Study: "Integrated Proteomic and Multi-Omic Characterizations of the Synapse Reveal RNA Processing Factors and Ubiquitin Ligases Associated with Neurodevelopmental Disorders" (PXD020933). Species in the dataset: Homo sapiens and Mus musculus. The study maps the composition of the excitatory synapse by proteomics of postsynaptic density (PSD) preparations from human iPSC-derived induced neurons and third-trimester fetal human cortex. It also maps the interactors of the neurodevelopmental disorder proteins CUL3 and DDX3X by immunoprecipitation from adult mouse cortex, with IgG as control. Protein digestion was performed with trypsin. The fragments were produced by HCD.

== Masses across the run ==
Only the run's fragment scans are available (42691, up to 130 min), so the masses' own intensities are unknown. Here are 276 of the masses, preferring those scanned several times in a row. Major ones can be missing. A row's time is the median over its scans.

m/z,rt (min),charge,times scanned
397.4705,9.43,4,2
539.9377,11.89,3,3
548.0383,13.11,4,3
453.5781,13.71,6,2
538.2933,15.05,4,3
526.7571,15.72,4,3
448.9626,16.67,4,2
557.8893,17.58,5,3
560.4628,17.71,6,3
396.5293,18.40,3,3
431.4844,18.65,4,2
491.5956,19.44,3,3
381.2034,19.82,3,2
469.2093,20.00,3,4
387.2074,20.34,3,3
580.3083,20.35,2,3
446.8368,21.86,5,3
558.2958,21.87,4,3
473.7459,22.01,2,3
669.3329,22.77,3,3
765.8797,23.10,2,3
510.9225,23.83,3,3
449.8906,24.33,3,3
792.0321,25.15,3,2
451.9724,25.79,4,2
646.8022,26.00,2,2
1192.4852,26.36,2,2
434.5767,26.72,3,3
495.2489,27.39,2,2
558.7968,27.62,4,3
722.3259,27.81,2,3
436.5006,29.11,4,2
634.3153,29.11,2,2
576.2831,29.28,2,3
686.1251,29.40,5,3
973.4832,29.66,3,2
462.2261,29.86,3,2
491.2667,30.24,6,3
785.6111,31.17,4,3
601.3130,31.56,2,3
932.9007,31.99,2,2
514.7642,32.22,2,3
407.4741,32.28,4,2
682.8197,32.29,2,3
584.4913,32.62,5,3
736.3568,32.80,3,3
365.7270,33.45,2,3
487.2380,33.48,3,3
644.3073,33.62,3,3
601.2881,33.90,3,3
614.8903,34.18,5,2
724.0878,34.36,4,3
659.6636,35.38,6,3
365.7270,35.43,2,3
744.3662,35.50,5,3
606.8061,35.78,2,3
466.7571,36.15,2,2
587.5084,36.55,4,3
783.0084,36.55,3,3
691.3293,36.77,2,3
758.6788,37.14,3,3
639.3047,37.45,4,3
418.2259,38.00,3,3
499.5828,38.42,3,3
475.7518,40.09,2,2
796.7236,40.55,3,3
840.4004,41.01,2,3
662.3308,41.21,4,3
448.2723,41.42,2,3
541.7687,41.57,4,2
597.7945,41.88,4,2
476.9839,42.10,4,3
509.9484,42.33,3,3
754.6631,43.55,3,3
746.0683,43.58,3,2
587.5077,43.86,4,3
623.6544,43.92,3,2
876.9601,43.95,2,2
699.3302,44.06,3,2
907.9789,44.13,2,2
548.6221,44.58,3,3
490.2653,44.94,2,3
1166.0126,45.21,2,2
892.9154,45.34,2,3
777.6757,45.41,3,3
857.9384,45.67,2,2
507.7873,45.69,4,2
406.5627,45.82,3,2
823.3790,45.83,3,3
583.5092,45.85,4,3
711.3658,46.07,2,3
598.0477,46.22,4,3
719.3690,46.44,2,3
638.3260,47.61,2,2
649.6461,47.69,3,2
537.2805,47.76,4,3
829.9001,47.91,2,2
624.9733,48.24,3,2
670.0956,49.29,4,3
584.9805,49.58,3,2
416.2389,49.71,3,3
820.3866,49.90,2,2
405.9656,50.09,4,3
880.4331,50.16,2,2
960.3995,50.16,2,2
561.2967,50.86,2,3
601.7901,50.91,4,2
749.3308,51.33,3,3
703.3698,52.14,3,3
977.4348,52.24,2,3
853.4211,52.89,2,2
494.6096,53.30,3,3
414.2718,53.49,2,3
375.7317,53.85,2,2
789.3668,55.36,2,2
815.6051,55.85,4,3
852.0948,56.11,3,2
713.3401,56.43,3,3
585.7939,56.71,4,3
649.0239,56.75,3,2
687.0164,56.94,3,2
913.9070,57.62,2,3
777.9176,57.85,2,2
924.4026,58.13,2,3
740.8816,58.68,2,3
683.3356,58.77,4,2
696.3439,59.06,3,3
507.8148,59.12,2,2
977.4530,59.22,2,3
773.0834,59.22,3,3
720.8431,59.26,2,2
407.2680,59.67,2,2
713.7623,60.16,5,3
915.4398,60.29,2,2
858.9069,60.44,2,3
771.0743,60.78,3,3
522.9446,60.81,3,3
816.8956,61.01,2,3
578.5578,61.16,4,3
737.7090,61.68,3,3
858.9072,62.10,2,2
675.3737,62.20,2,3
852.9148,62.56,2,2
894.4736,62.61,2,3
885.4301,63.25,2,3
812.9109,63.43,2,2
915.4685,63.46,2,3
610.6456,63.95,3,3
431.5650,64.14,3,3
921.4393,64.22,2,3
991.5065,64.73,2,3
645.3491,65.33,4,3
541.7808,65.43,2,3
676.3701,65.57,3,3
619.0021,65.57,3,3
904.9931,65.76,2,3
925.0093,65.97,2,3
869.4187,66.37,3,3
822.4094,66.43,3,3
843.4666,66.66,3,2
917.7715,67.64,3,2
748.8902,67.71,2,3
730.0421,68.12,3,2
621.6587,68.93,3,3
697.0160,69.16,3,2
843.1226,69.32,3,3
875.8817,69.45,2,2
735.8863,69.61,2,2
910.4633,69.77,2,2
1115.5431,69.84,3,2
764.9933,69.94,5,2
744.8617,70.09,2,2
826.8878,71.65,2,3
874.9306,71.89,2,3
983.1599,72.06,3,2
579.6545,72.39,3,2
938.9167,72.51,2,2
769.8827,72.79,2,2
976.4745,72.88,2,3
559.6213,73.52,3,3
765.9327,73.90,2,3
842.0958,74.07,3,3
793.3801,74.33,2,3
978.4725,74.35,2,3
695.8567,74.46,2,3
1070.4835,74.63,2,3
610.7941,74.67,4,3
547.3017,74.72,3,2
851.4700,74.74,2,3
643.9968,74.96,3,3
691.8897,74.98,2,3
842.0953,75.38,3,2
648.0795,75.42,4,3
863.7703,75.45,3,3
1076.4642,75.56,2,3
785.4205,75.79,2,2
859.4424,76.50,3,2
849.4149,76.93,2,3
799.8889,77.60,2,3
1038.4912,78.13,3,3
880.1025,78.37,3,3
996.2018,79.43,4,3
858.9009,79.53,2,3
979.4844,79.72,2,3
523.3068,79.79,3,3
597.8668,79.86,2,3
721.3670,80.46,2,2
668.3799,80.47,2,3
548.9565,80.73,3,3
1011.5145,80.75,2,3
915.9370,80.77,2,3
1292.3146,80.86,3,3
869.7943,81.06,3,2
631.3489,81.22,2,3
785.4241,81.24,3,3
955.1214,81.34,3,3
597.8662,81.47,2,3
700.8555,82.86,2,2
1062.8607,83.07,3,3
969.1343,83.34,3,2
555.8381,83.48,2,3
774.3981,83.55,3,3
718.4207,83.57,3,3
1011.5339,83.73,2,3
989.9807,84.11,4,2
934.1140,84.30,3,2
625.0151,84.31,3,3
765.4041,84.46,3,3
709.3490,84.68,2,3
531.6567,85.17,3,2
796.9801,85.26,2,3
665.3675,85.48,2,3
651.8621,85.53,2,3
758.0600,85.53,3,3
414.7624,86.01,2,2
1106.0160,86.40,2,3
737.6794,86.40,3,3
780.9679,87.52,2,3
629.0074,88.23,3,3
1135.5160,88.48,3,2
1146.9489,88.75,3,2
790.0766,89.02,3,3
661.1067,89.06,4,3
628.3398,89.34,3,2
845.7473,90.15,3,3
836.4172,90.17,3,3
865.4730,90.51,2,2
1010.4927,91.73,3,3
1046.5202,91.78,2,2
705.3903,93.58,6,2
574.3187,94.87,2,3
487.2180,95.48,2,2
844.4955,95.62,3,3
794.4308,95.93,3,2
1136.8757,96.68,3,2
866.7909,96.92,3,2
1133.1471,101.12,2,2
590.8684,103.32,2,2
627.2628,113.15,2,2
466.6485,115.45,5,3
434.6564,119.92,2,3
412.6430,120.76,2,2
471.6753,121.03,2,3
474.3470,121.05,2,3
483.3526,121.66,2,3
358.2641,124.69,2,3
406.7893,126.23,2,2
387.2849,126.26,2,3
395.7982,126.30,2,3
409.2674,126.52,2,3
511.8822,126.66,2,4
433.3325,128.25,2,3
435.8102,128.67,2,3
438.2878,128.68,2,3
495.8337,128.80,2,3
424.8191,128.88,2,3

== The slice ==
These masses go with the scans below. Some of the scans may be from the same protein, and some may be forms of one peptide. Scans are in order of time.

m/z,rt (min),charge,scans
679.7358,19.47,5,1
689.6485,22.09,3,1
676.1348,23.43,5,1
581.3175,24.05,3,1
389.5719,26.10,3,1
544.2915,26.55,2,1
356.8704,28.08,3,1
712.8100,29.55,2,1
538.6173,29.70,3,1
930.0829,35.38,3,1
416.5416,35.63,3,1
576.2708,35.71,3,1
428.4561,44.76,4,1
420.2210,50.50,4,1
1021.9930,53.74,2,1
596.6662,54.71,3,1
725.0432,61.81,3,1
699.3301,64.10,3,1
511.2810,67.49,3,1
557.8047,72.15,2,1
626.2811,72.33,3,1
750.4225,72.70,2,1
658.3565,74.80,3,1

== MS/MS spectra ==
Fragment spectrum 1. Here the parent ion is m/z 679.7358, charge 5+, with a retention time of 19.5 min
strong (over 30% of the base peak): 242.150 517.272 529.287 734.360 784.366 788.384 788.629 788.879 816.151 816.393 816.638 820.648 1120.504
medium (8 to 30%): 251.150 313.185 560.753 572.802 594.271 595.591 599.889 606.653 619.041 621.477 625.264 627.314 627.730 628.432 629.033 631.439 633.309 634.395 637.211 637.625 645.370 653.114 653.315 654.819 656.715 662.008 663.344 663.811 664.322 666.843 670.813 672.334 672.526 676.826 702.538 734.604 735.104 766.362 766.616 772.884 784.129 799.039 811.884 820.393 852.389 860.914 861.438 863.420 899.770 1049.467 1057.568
Ranked matches:
  IQAQQQATKPSKEM(ox)SGSNETSSPVSEKPSASR at M+3, 65%
  IQAQQQATKPSKEM(ox)SGSN(deam)ETSSPVSEKPSASR at M+2, 15%
  another sequence or form, 20%
Labelled peaks under the best match: y15++ isotope = 788.879, y5 = 517.272, y15++ = 788.384, b2 = 242.150, y10++ = 529.287, y8 = 861.438, y10 = 1057.568, y23+++ = 799.039, y11++ = 572.802, b3 = 313.185, y13++ = 666.843, y6 = 645.370

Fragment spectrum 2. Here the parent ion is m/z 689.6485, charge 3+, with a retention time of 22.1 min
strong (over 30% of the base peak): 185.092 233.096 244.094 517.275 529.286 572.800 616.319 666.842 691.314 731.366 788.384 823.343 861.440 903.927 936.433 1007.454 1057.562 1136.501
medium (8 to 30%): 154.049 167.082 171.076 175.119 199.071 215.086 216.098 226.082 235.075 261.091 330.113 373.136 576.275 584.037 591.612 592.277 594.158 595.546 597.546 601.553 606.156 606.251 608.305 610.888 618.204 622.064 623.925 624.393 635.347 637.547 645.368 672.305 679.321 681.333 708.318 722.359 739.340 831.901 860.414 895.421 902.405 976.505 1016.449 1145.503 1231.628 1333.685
Ranked matches:
  EMSGSNETSSPVSEKPSASR, 99%
Labelled peaks: y5 = 517.275, y10++ = 529.286, y13++ = 666.842, y10 = 1057.562, internal-SP = 185.092, a2 = 233.096, internal-NE = 244.094, y8 = 861.440, y18++ = 903.927, y11++ = 572.800, y12++ = 616.319, y14++ = 731.366, y15++ = 788.384, internal-SP-H2O = 167.082, y6 = 645.368, y12 = 1231.628, y18-NH3++ = 895.421, y17++ = 860.414, y14-H2O++ = 722.359, internal-NE-CO = 216.098, b2 = 261.091, y16++ = 831.901, y1 = 175.119, internal-NE-H2O = 226.082, b3-H2O = 330.113

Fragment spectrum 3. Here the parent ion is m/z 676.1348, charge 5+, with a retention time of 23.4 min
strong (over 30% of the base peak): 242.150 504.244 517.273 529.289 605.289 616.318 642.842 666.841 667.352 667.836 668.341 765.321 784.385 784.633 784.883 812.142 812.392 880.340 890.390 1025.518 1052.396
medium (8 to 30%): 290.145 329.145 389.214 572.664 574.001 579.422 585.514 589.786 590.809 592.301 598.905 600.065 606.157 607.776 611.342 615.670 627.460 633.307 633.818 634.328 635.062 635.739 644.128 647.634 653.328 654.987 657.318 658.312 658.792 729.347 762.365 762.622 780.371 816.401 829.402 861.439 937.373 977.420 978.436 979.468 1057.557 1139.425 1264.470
Ranked matches:
  IQAQQQATKPSKEMSGSNETSSPVSEKPSASR at M+1, 35%
  IQAQQQATKPSKEMSGSN(deam)ETSSPVSEKPSASR, 10%
  another sequence or form, 55%
Labelled peaks under the best match: y5 = 517.273, y13++ = 666.841, y10++ = 529.289, b2 = 242.150, y12++ = 616.318, y8 = 861.439, y10 = 1057.557

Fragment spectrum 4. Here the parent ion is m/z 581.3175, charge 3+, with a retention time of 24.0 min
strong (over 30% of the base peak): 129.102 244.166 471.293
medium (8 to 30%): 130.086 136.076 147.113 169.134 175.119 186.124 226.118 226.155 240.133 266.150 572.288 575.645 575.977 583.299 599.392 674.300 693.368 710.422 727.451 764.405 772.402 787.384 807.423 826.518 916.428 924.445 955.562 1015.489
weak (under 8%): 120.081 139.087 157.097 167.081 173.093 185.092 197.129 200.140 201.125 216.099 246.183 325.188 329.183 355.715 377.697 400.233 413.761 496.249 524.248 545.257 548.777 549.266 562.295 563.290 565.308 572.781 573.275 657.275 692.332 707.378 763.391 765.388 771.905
Ranked matches:
  KAESEELEVQKPQVK, 99%
Labelled peaks: y1-H2O = 129.102, y4 = 471.293, y1 = 147.113, b8 = 916.428, b6 = 674.300, y5 = 599.392, y1-NH3 = 130.086, b7 = 787.384, precursor-NH3+++ isotope = 575.977, y6 = 727.451, internal-KP = 226.155, y7 = 826.518, precursor-NH3+++ = 575.645, y14++ = 807.423, y8 = 955.562, y13++ isotope = 772.402, internal-PQ = 226.118, y6-NH3 = 710.422, b9 = 1015.489, b10++ = 572.288, b5 = 545.257, y12++ = 707.378, y13++ = 771.905, b6-NH3 = 657.275, y13-NH3++ = 763.391, y7++ = 413.761, y2 = 246.183, b2 = 200.140, b3 = 329.183, internal-PQV = 325.188, y6-NH3++ = 355.715

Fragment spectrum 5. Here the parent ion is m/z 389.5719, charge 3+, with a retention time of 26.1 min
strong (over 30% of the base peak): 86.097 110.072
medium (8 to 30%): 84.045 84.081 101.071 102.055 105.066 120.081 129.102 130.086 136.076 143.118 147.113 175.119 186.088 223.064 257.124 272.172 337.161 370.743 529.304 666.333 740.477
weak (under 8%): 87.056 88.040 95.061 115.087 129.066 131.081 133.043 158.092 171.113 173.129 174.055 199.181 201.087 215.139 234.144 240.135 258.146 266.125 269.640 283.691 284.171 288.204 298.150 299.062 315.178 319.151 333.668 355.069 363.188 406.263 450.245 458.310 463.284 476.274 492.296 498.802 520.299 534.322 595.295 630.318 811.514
Ranked matches:
  VAANAPK(cam)GILR, 75%
  another sequence or form, 25%
Labelled peaks: immonium L/I = 86.097, y6 = 740.477, y1 = 175.119, y6++ = 370.743, a2 = 143.118, internal-AAN = 257.124, b2 = 171.113, immonium N = 87.056, y10++ = 534.322, y1-NH3 = 158.092, y7 = 811.514, y8++ = 463.284, y2 = 288.204, y7++ = 406.263, y4 = 458.310, y9++ = 498.802

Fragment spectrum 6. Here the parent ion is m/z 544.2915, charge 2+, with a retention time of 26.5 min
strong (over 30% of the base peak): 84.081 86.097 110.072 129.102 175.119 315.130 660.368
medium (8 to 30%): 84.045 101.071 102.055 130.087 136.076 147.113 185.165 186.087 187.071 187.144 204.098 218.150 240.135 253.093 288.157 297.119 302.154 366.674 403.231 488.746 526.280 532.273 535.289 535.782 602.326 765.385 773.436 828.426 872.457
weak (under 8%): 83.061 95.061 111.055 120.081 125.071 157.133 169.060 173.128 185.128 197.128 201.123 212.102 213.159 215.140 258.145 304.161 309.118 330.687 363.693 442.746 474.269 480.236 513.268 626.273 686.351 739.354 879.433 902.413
Ranked matches:
  (fo)-TGQIKEVER, 65%
  T(fo)GQIKEVER, 10%
  another sequence or form, 25%
Labelled peaks under the best match: immonium L/I = 86.097, y5 = 660.368, y1 = 175.119, immonium K-NH3 = 84.081, b3 = 315.130, y4 = 532.273, b3-H2O = 297.119, a1 = 102.055, immonium E-H2O = 84.045, precursor-NH3++ = 535.782, immonium Q = 101.071, precursor-H2O++ = 535.289, y3 = 403.231, b2 = 187.071, y2 = 304.161, y5++ = 330.687, b2-H2O = 169.060, y7-NH3++ = 442.746

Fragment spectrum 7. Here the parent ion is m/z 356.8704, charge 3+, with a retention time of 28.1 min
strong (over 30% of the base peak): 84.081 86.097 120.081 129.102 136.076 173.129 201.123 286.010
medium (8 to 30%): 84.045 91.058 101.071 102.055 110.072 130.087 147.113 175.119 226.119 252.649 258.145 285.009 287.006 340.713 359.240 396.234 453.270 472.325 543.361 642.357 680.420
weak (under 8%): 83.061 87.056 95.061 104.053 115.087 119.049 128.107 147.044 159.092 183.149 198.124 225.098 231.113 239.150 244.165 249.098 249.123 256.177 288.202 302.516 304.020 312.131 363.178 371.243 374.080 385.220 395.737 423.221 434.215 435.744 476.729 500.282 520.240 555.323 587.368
Ranked matches:
  YPQHALALR, 99%
Labelled peaks: immonium Y = 136.076, immonium L/I = 86.097, immonium H = 110.072, immonium Q-NH3 = 84.045, y1 = 175.119, y6 = 680.420, immonium Q = 101.071, y6++ = 340.713, y5 = 543.361, y7-NH3++ = 396.234, y3 = 359.240, y8++ = 453.270, y4 = 472.325, y2 = 288.202, y8+++ = 302.516, internal-PQH = 363.178, internal-PQHA = 434.215

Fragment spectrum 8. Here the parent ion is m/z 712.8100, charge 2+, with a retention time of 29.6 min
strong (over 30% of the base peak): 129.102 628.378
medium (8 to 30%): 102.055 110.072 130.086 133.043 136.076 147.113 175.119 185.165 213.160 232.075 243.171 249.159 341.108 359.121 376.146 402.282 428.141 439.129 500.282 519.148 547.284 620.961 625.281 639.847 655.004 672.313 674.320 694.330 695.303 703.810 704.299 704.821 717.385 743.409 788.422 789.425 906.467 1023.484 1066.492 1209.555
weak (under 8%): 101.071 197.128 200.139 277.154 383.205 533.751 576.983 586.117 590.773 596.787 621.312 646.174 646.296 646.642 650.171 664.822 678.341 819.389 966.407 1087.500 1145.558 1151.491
Ranked matches:
  (fo)-ESNC(cam)YDPERVK, 75%
  ES(fo)NC(cam)YDPERVK, 10%
Labelled peaks under the best match: y5 = 628.378, y1-H2O = 129.102, immonium Y = 136.076, y1 = 147.113, y7 = 906.467, y1-NH3 = 130.086, y6 = 743.409, b4 = 519.148, immonium E = 102.055, precursor-NH3++ = 704.299, b3 = 359.121, immonium C(cam) = 133.043, b3-H2O = 341.108, y8 = 1066.492, internal-C(cam)YD = 439.129, y3 = 402.282, precursor-H2O++ = 703.810, y10-H2O++ = 625.281, y8++ = 533.751, internal-PER = 383.205, y9++ = 590.773

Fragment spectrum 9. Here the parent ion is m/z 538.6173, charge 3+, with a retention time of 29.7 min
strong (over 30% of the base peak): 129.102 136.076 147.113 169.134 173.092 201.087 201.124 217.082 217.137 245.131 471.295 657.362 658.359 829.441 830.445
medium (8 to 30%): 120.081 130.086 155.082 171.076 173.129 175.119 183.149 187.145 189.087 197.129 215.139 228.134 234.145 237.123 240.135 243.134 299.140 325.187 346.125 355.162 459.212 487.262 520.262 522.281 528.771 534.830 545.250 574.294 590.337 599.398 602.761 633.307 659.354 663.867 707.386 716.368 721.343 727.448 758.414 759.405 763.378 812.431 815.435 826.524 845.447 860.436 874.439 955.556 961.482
Relative to scan 4, this peptide measures about 128.10 Da lighter. Shared peaks include scan 4's y1, y4, y5, y6, y7, y8 and y12++. Moved by the same mass: that scan's b3 to 201.087 (b2 here).
Ranked matches:
  AESEELEVQKPQVK, 99%
Labelled peaks: y1-H2O = 129.102, a2 = 173.092, y1 = 147.113, b2 = 201.087, y4 = 471.295, internal-ESE = 346.125, y1-NH3 = 130.086, y12++ = 707.386, y7 = 826.524, y8 = 955.556, y6 = 727.448, y5 = 599.398, y9++ = 534.830, y13-NH3++ = 763.378, internal-SEEL = 459.212, internal-PQV = 325.187, y10-H2O++ = 590.337, y11++ = 663.867

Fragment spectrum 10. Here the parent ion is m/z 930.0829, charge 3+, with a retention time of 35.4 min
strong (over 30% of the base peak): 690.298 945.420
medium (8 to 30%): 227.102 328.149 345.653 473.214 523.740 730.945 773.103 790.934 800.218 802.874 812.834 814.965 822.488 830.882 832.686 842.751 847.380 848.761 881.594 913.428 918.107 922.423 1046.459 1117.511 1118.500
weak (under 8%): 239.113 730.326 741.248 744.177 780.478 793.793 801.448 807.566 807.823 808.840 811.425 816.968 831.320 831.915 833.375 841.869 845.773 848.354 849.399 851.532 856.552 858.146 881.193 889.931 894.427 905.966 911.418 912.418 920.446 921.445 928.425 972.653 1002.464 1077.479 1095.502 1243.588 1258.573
Ranked matches:
  GSEPETPSEKIEGSN(deam)GAATPSAPC(cam)GSGGR, 60%
  another sequence or form, 40%
Labelled peaks: y10 = 945.420, y7 = 690.298, y10++ = 473.214, y11 = 1046.459, internal-PET = 328.149, y12 = 1117.511, b19++ = 922.423, y11++ = 523.740, y7++ = 345.653, y9 = 848.354, y18-NH3++ = 808.840, y21++ = 1002.464

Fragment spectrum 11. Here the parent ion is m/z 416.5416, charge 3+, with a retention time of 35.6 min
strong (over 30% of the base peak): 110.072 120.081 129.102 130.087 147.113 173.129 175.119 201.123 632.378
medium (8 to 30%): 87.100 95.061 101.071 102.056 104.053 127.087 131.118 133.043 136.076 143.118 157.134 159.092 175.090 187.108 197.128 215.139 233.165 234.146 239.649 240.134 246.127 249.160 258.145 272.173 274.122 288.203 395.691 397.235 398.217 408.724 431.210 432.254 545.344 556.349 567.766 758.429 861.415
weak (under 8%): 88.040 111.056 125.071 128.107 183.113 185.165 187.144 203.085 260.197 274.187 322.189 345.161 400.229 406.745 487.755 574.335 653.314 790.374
Ranked matches:
  IC(cam)LAHEFTEK, 99%
Labelled peaks: y1-H2O = 129.102, immonium F = 120.081, y1 = 147.113, immonium H = 110.072, y1-NH3 = 130.087, immonium E = 102.056, a2 = 246.127, y9++ = 567.766, b2 = 274.122, y7 = 861.415, y7++ = 431.210, y6++ = 395.691, immonium C(cam) = 133.043, y2-H2O = 258.145, internal-LAH = 322.189, y5 = 653.314, y6 = 790.374, internal-C(cam)LA = 345.161, y8++ = 487.755

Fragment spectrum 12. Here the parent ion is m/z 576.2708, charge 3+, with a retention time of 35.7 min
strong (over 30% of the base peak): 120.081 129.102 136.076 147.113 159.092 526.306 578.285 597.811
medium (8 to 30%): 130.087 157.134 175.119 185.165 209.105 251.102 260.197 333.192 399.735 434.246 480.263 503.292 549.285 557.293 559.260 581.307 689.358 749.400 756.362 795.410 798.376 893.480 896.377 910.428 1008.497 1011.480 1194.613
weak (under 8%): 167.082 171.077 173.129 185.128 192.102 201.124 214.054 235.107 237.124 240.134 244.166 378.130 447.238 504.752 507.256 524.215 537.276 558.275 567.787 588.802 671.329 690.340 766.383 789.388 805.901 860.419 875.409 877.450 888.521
Ranked matches:
  MKAHTM(ox)TDDVTFWK, 85%
  M(ox)KAHTMTDDVTFWK, 15%
Labelled peaks under the best match: y1-H2O = 129.102, immonium F = 120.081, y1 = 147.113, immonium W = 159.092, y1-NH3 = 130.087, y2 = 333.192, y4 = 581.307, y3 = 480.263, y13++ = 798.376, y6 = 795.410, y7 = 910.428, y8 = 1011.480, b9++ = 524.215, y13-CH4SO++ = 766.383

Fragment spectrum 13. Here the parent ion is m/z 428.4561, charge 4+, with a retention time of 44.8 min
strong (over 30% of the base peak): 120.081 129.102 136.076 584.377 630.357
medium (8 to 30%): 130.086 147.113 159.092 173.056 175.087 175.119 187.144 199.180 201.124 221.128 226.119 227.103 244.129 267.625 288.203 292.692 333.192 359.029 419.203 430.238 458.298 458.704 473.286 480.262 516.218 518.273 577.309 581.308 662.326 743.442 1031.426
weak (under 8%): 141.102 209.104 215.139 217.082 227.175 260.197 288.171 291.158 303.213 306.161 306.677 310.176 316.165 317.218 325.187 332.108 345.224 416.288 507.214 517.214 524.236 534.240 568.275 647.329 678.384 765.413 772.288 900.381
Against scan 12, this peptide measures about 16.00 Da lighter. The peaks in common include that scan's y1, y2, y3 and y4. Moved by the same mass, divided by the ion's charge: that scan's b9++ to 516.218.
Ranked matches:
  MKAHTMTDDVTFWK, 90%
Labelled peaks: y1-H2O = 129.102, immonium F = 120.081, y2 = 333.192, y4 = 581.308, immonium W = 159.092, b9++ = 516.218, y1-NH3 = 130.086, y1 = 147.113, y3 = 480.262, b8++ = 458.704, b9 = 1031.426, b9-H2O++ = 507.214, internal-TDD = 332.108, y4++ = 291.158, y2-NH3 = 316.165

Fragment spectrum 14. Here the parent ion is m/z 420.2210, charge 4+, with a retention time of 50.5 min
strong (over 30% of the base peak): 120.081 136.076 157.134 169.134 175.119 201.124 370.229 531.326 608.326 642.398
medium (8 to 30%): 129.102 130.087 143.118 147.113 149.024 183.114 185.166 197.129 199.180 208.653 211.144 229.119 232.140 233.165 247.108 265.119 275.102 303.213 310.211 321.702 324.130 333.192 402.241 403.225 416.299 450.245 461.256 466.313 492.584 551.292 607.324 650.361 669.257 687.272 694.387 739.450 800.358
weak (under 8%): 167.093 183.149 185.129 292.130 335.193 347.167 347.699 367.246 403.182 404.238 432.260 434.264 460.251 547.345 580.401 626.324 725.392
Ranked matches:
  ALEH(cam)FTDLYDIKR, 65%
  another sequence or form, 35%
Labelled peaks: immonium Y = 136.076, immonium F = 120.081, y4 = 531.326, y1 = 175.119, a2 = 157.134, y5 = 694.387, y3 = 416.299, y2 = 303.213, y3++ = 208.653, b2 = 185.129, y5++ = 347.699, y6++ = 404.238

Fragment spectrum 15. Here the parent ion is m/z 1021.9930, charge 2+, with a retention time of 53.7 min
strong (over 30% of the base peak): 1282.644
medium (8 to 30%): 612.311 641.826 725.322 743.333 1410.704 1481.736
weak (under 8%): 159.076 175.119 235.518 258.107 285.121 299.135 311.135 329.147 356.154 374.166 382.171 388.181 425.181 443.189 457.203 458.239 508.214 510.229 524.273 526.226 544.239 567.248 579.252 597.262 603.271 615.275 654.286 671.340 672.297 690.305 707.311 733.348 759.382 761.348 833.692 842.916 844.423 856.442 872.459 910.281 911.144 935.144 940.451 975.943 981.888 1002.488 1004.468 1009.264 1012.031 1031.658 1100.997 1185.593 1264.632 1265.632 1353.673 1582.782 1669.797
Ranked matches:
  SAGSASTAGAPPSELFPGPGER, 99%
Labelled peaks: y12 = 1282.644, y6 = 612.311, y14 = 1410.704, y12++ = 641.826, y15 = 1481.736, b10-H2O = 743.333, y7 = 759.382, y11 = 1185.593, y17 = 1669.797, y8 = 872.459, b10 = 761.348, internal-PPSELF = 671.340, b8-H2O = 615.275, y13 = 1353.673, b5-H2O = 356.154, y16 = 1582.782, y12-NH3 = 1265.632, b5 = 374.166, y12-H2O = 1264.632, internal-PPSEL = 524.273, b4-H2O = 285.121, b9-H2O = 672.297, a10 = 733.348, y1 = 175.119, b7-H2O = 544.239, b6-H2O = 443.189, y4 = 458.239, b9 = 690.305, b2 = 159.076

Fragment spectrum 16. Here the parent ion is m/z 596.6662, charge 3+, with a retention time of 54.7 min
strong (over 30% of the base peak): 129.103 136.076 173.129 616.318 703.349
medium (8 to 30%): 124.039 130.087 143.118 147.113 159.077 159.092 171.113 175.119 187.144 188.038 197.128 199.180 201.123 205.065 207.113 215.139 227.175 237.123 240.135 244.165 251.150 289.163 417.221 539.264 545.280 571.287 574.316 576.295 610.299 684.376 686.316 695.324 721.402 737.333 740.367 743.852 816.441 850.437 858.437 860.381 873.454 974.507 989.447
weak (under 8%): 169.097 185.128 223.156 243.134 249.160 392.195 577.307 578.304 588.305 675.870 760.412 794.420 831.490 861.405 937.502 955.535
Ranked matches:
  QKW(diox)LLLTGISAQQNR, 90%
Labelled peaks: y6 = 703.349, y5 = 616.318, y4 = 545.280, y8 = 873.454, y1 = 175.119, y9 = 974.507, y3 = 417.221, y7 = 816.441, b5-NH3 = 684.376, y6-NH3 = 686.316, y2 = 289.163, b4-NH3 = 571.287, immonium W = 159.092, b2-NH3 = 240.135, b8-NH3 = 955.535

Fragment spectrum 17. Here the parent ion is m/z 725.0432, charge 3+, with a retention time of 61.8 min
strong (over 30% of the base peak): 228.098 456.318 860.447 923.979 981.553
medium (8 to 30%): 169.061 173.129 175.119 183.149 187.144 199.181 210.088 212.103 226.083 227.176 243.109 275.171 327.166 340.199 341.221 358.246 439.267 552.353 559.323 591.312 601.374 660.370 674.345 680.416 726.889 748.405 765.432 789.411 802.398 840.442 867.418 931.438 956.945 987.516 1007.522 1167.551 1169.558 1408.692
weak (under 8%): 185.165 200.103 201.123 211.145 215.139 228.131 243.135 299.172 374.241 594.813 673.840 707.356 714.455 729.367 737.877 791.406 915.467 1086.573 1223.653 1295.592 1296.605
Ranked matches:
  (ac)-ANVPNKVIQC(cam)FAETGQVQK, 90%
Labelled peaks: b2 = 228.098, y16++ = 923.979, y8 = 860.447, y7 = 789.411, y6 = 660.370, y9 = 1007.522, y10 = 1167.551, b3 = 327.166, y5 = 559.323, internal-VPNK = 439.267, internal-PNK = 340.199, y12 = 1408.692, b2-H2O = 210.088, internal-VIQ = 341.221, internal-PNKVI = 552.353, internal-PN = 212.103, b7-NH3 = 748.405, y2 = 275.171, b7 = 765.432, a2 = 200.103, y3 = 374.241, y16-NH3++ = 915.467, a3 = 299.172

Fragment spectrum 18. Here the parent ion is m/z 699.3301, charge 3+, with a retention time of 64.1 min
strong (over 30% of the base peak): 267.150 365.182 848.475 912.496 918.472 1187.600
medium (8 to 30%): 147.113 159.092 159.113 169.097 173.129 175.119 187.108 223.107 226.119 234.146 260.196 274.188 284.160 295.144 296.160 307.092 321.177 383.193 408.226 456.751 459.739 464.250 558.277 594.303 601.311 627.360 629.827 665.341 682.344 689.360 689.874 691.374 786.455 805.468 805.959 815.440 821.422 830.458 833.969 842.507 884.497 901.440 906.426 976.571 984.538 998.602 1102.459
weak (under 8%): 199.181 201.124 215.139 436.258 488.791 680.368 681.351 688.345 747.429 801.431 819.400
Ranked matches:
  FFGQDGDAAPALSHYALC(cam)R, 90%
Labelled peaks: y10 = 1187.600, a2 = 267.150, y10++ = 594.303, y1 = 175.119, y7 = 906.426, b2 = 295.144, y12++ = 665.341, y11++ = 629.827, y6 = 819.400

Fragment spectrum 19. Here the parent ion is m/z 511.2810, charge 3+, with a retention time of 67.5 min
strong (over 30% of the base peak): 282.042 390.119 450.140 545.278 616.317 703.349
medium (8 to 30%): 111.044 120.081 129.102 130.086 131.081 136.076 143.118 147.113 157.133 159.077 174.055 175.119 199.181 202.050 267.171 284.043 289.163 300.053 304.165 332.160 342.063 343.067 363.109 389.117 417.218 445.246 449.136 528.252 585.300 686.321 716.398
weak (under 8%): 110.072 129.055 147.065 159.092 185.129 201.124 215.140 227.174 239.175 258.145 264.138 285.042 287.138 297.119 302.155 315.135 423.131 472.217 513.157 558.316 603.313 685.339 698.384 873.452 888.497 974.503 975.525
Relative to scan 16, this peptide measures about 256.16 Da lighter. Shared peaks include scan 16's y1, y2, y3, y4, y5, y6, y8 and y9.
Ranked matches:
  W(diox)LLLTGISAQQNR, 90%
Labelled peaks: y6 = 703.349, y4 = 545.278, y5 = 616.317, y3 = 417.218, y1 = 175.119, b2 = 332.160, a2 = 304.165, y4-NH3 = 528.252, b3 = 445.246, y2 = 289.163, y6-NH3 = 686.321, b6 = 716.398, b6-H2O = 698.384, y9 = 974.503, y8 = 873.452, y6-H2O = 685.339, immonium W = 159.092, internal-GIS = 258.145

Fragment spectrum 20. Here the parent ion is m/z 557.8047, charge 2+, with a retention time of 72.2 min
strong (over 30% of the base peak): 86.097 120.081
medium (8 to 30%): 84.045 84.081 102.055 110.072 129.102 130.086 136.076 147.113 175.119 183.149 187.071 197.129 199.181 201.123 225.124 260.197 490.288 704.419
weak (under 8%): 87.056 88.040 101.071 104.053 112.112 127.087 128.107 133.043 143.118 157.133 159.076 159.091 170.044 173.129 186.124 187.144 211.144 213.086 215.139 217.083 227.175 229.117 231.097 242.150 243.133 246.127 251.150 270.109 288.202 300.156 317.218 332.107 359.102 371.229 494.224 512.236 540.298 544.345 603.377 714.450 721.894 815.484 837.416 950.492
Ranked matches:
  (pyro)-QLGETLTELK, 99%
Labelled peaks: immonium L/I = 86.097, y1 = 147.113, internal-GE = 187.071, y1-H2O = 129.102, y6 = 704.419, a1 = 84.045, immonium K-NH3 = 84.081, immonium E = 102.055, a2 = 197.129, y4 = 490.288, y2 = 260.197, y1-NH3 = 130.086, b2 = 225.124, internal-TL = 215.139, y5 = 603.377, immonium Q = 101.071, internal-GE-CO = 159.076, b5 = 512.236, b9-H2O = 950.492, b5-H2O = 494.224, internal-TL-CO = 187.144, internal-ET-H2O = 213.086, y3-H2O = 371.229, internal-LGE = 300.156, internal-EL = 243.133, internal-ET = 231.097

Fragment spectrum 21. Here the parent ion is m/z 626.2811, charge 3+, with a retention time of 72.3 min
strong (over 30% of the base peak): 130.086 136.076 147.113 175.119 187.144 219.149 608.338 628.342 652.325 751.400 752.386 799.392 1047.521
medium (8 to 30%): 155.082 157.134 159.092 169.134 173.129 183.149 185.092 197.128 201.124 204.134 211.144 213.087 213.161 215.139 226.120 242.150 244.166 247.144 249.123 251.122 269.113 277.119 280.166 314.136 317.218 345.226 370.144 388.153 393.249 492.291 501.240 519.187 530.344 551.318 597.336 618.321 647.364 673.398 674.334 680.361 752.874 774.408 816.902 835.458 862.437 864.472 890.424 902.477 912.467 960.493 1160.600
Ranked matches:
  M(ox)EGNAEESTLFC(cam)FAVR, 90%
Labelled peaks: y6 = 799.392, y1 = 175.119, y5 = 652.325, y7 = 912.467, y4 = 492.291, b5 = 519.187, b2-CH4SO = 213.087, y3 = 345.226

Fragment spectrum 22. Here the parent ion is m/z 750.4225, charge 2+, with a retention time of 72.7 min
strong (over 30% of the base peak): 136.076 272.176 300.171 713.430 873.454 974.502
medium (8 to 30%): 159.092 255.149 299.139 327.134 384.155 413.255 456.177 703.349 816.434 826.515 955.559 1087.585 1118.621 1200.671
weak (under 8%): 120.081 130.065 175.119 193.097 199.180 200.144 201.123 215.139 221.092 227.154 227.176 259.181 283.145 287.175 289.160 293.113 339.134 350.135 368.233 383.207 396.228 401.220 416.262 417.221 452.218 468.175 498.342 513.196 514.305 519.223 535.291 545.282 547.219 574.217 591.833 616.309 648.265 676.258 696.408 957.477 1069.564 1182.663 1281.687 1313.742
Against scan 19, the neutral mass is about 31.99 Da lighter. Shared peaks include that scan's y1, y2, y3, y4, y6, y8 and y9. Moved by the same mass: scan 19's b2 to 300.171, b3 to 413.255.
Ranked matches:
  WLLLTGISAQQNR, 99%
Labelled peaks: b2 = 300.171, y9 = 974.502, a2 = 272.176, y8 = 873.454, y11 = 1200.671, y10 = 1087.585, y6 = 703.349, b3 = 413.255, b9 = 955.559, immonium W = 159.092, y7 = 816.434, internal-LL = 227.176, y1 = 175.119, internal-LL-CO = 199.180, y4 = 545.282, y3 = 417.221, y2 = 289.160, internal-IS = 201.123, y11-H2O++ = 591.833, y11-H2O = 1182.663, y9-NH3 = 957.477, internal-LT = 215.139, y10-H2O++ = 535.291

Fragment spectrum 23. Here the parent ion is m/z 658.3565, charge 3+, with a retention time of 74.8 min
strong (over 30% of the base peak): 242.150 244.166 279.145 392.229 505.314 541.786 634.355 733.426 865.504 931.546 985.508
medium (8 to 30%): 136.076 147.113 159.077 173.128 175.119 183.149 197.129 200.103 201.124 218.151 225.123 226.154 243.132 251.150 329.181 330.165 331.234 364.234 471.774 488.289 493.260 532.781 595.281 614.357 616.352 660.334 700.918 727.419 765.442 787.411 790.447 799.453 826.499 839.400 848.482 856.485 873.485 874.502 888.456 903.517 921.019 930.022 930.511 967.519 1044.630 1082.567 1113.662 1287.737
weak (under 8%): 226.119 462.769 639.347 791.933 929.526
Ranked matches:
  (fo)-LHIIEVGTPPTGNQPFPK, 85%
  another sequence or form, 15%
Labelled peaks: y10++ = 541.786, b5 = 634.355, b2 = 279.145, y9 = 985.508, b3 = 392.229, y2 = 244.166, b4 = 505.314, b6 = 733.426, y1 = 147.113, y9++ = 493.260, b7 = 790.447, y10 = 1082.567, y8 = 888.456, b8-H2O = 873.485, internal-PPTGNQ = 595.281, internal-IE-H2O = 225.123, y7 = 787.411, y4 = 488.289, y2-H2O = 226.154, a2 = 251.150, internal-IE = 243.132, y10-H2O++ = 532.781, y5 = 616.352, internal-GT = 159.077, a3 = 364.234, internal-QP = 226.119

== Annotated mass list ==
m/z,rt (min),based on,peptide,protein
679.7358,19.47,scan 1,IQAQQQATKPSKEM(ox)SGSNETSSPVSEKPSASR at M+3 (uncertain),"SRCIN1, if the peptide is right"
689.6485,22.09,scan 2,EMSGSNETSSPVSEKPSASR,SRCIN1
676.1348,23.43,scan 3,IQAQQQATKPSKEMSGSNETSSPVSEKPSASR at M+1 (only a guess),"SRCIN1, if the peptide is right"
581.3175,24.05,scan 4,KAESEELEVQKPQVK,SRCIN1
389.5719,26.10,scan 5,VAANAPK(cam)GILR (uncertain),"CLTC, if the peptide is right"
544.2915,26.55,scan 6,(fo)-TGQIKEVER (uncertain),"CLTC (or a close relative), if the peptide is right"
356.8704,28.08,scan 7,YPQHALALR,SRCIN1
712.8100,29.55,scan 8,(fo)-ESNC(cam)YDPERVK (site uncertain),CLTC
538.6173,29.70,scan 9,AESEELEVQKPQVK,SRCIN1
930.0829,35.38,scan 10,GSEPETPSEKIEGSN(deam)GAATPSAPC(cam)GSGGR (uncertain),"SRCIN1, if the peptide is right"
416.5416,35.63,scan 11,IC(cam)LAHEFTEK,GBA2
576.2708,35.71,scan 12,MKAHTM(ox)TDDVTFWK (site uncertain),CLTC
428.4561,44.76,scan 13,MKAHTMTDDVTFWK,CLTC
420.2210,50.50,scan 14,ALEH(cam)FTDLYDIKR (uncertain),"CLTC, if the peptide is right"
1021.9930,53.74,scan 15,SAGSASTAGAPPSELFPGPGER,SRCIN1
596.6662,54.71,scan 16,QKW(diox)LLLTGISAQQNR,CLTC
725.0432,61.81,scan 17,(ac)-ANVPNKVIQC(cam)FAETGQVQK,CLTC
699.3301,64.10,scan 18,FFGQDGDAAPALSHYALC(cam)R,GBA2
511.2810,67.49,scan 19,W(diox)LLLTGISAQQNR,CLTC
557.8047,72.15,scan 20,(pyro)-QLGETLTELK,SRCIN1
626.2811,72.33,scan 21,M(ox)EGNAEESTLFC(cam)FAVR,CLTC
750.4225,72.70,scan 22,WLLLTGISAQQNR,CLTC
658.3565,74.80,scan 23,(fo)-LHIIEVGTPPTGNQPFPK,CLTC

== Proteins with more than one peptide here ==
- Scans 2, 4, 7, 9, 15 and 20: 6 peptides of SRC kinase signaling inhibitor 1 (SRCIN1, Q9C0H9). These scans cover residues 91-99, 529-550, 768-777, 1040-1054 and 1146-1165 of its 1183 residues. Scans 1, 3 and 10 may belong here too.
- Scans 8, 12, 13, 16, 17, 19, 21, 22 and 23: 7 peptides of Clathrin heavy chain 1 (CLTC, Q00610). These scans cover residues 99-112, 162-176, 206-221, 228-245, 482-500 and 750-760 of its 1675 residues. Scans 5, 6 and 14 may belong here too.
- Scans 11 and 18: 2 peptides of Non-lysosomal glucosylceramidase (GBA2, Q9HCG7). These scans cover residues 88-97 and 433-451 of its 927 residues.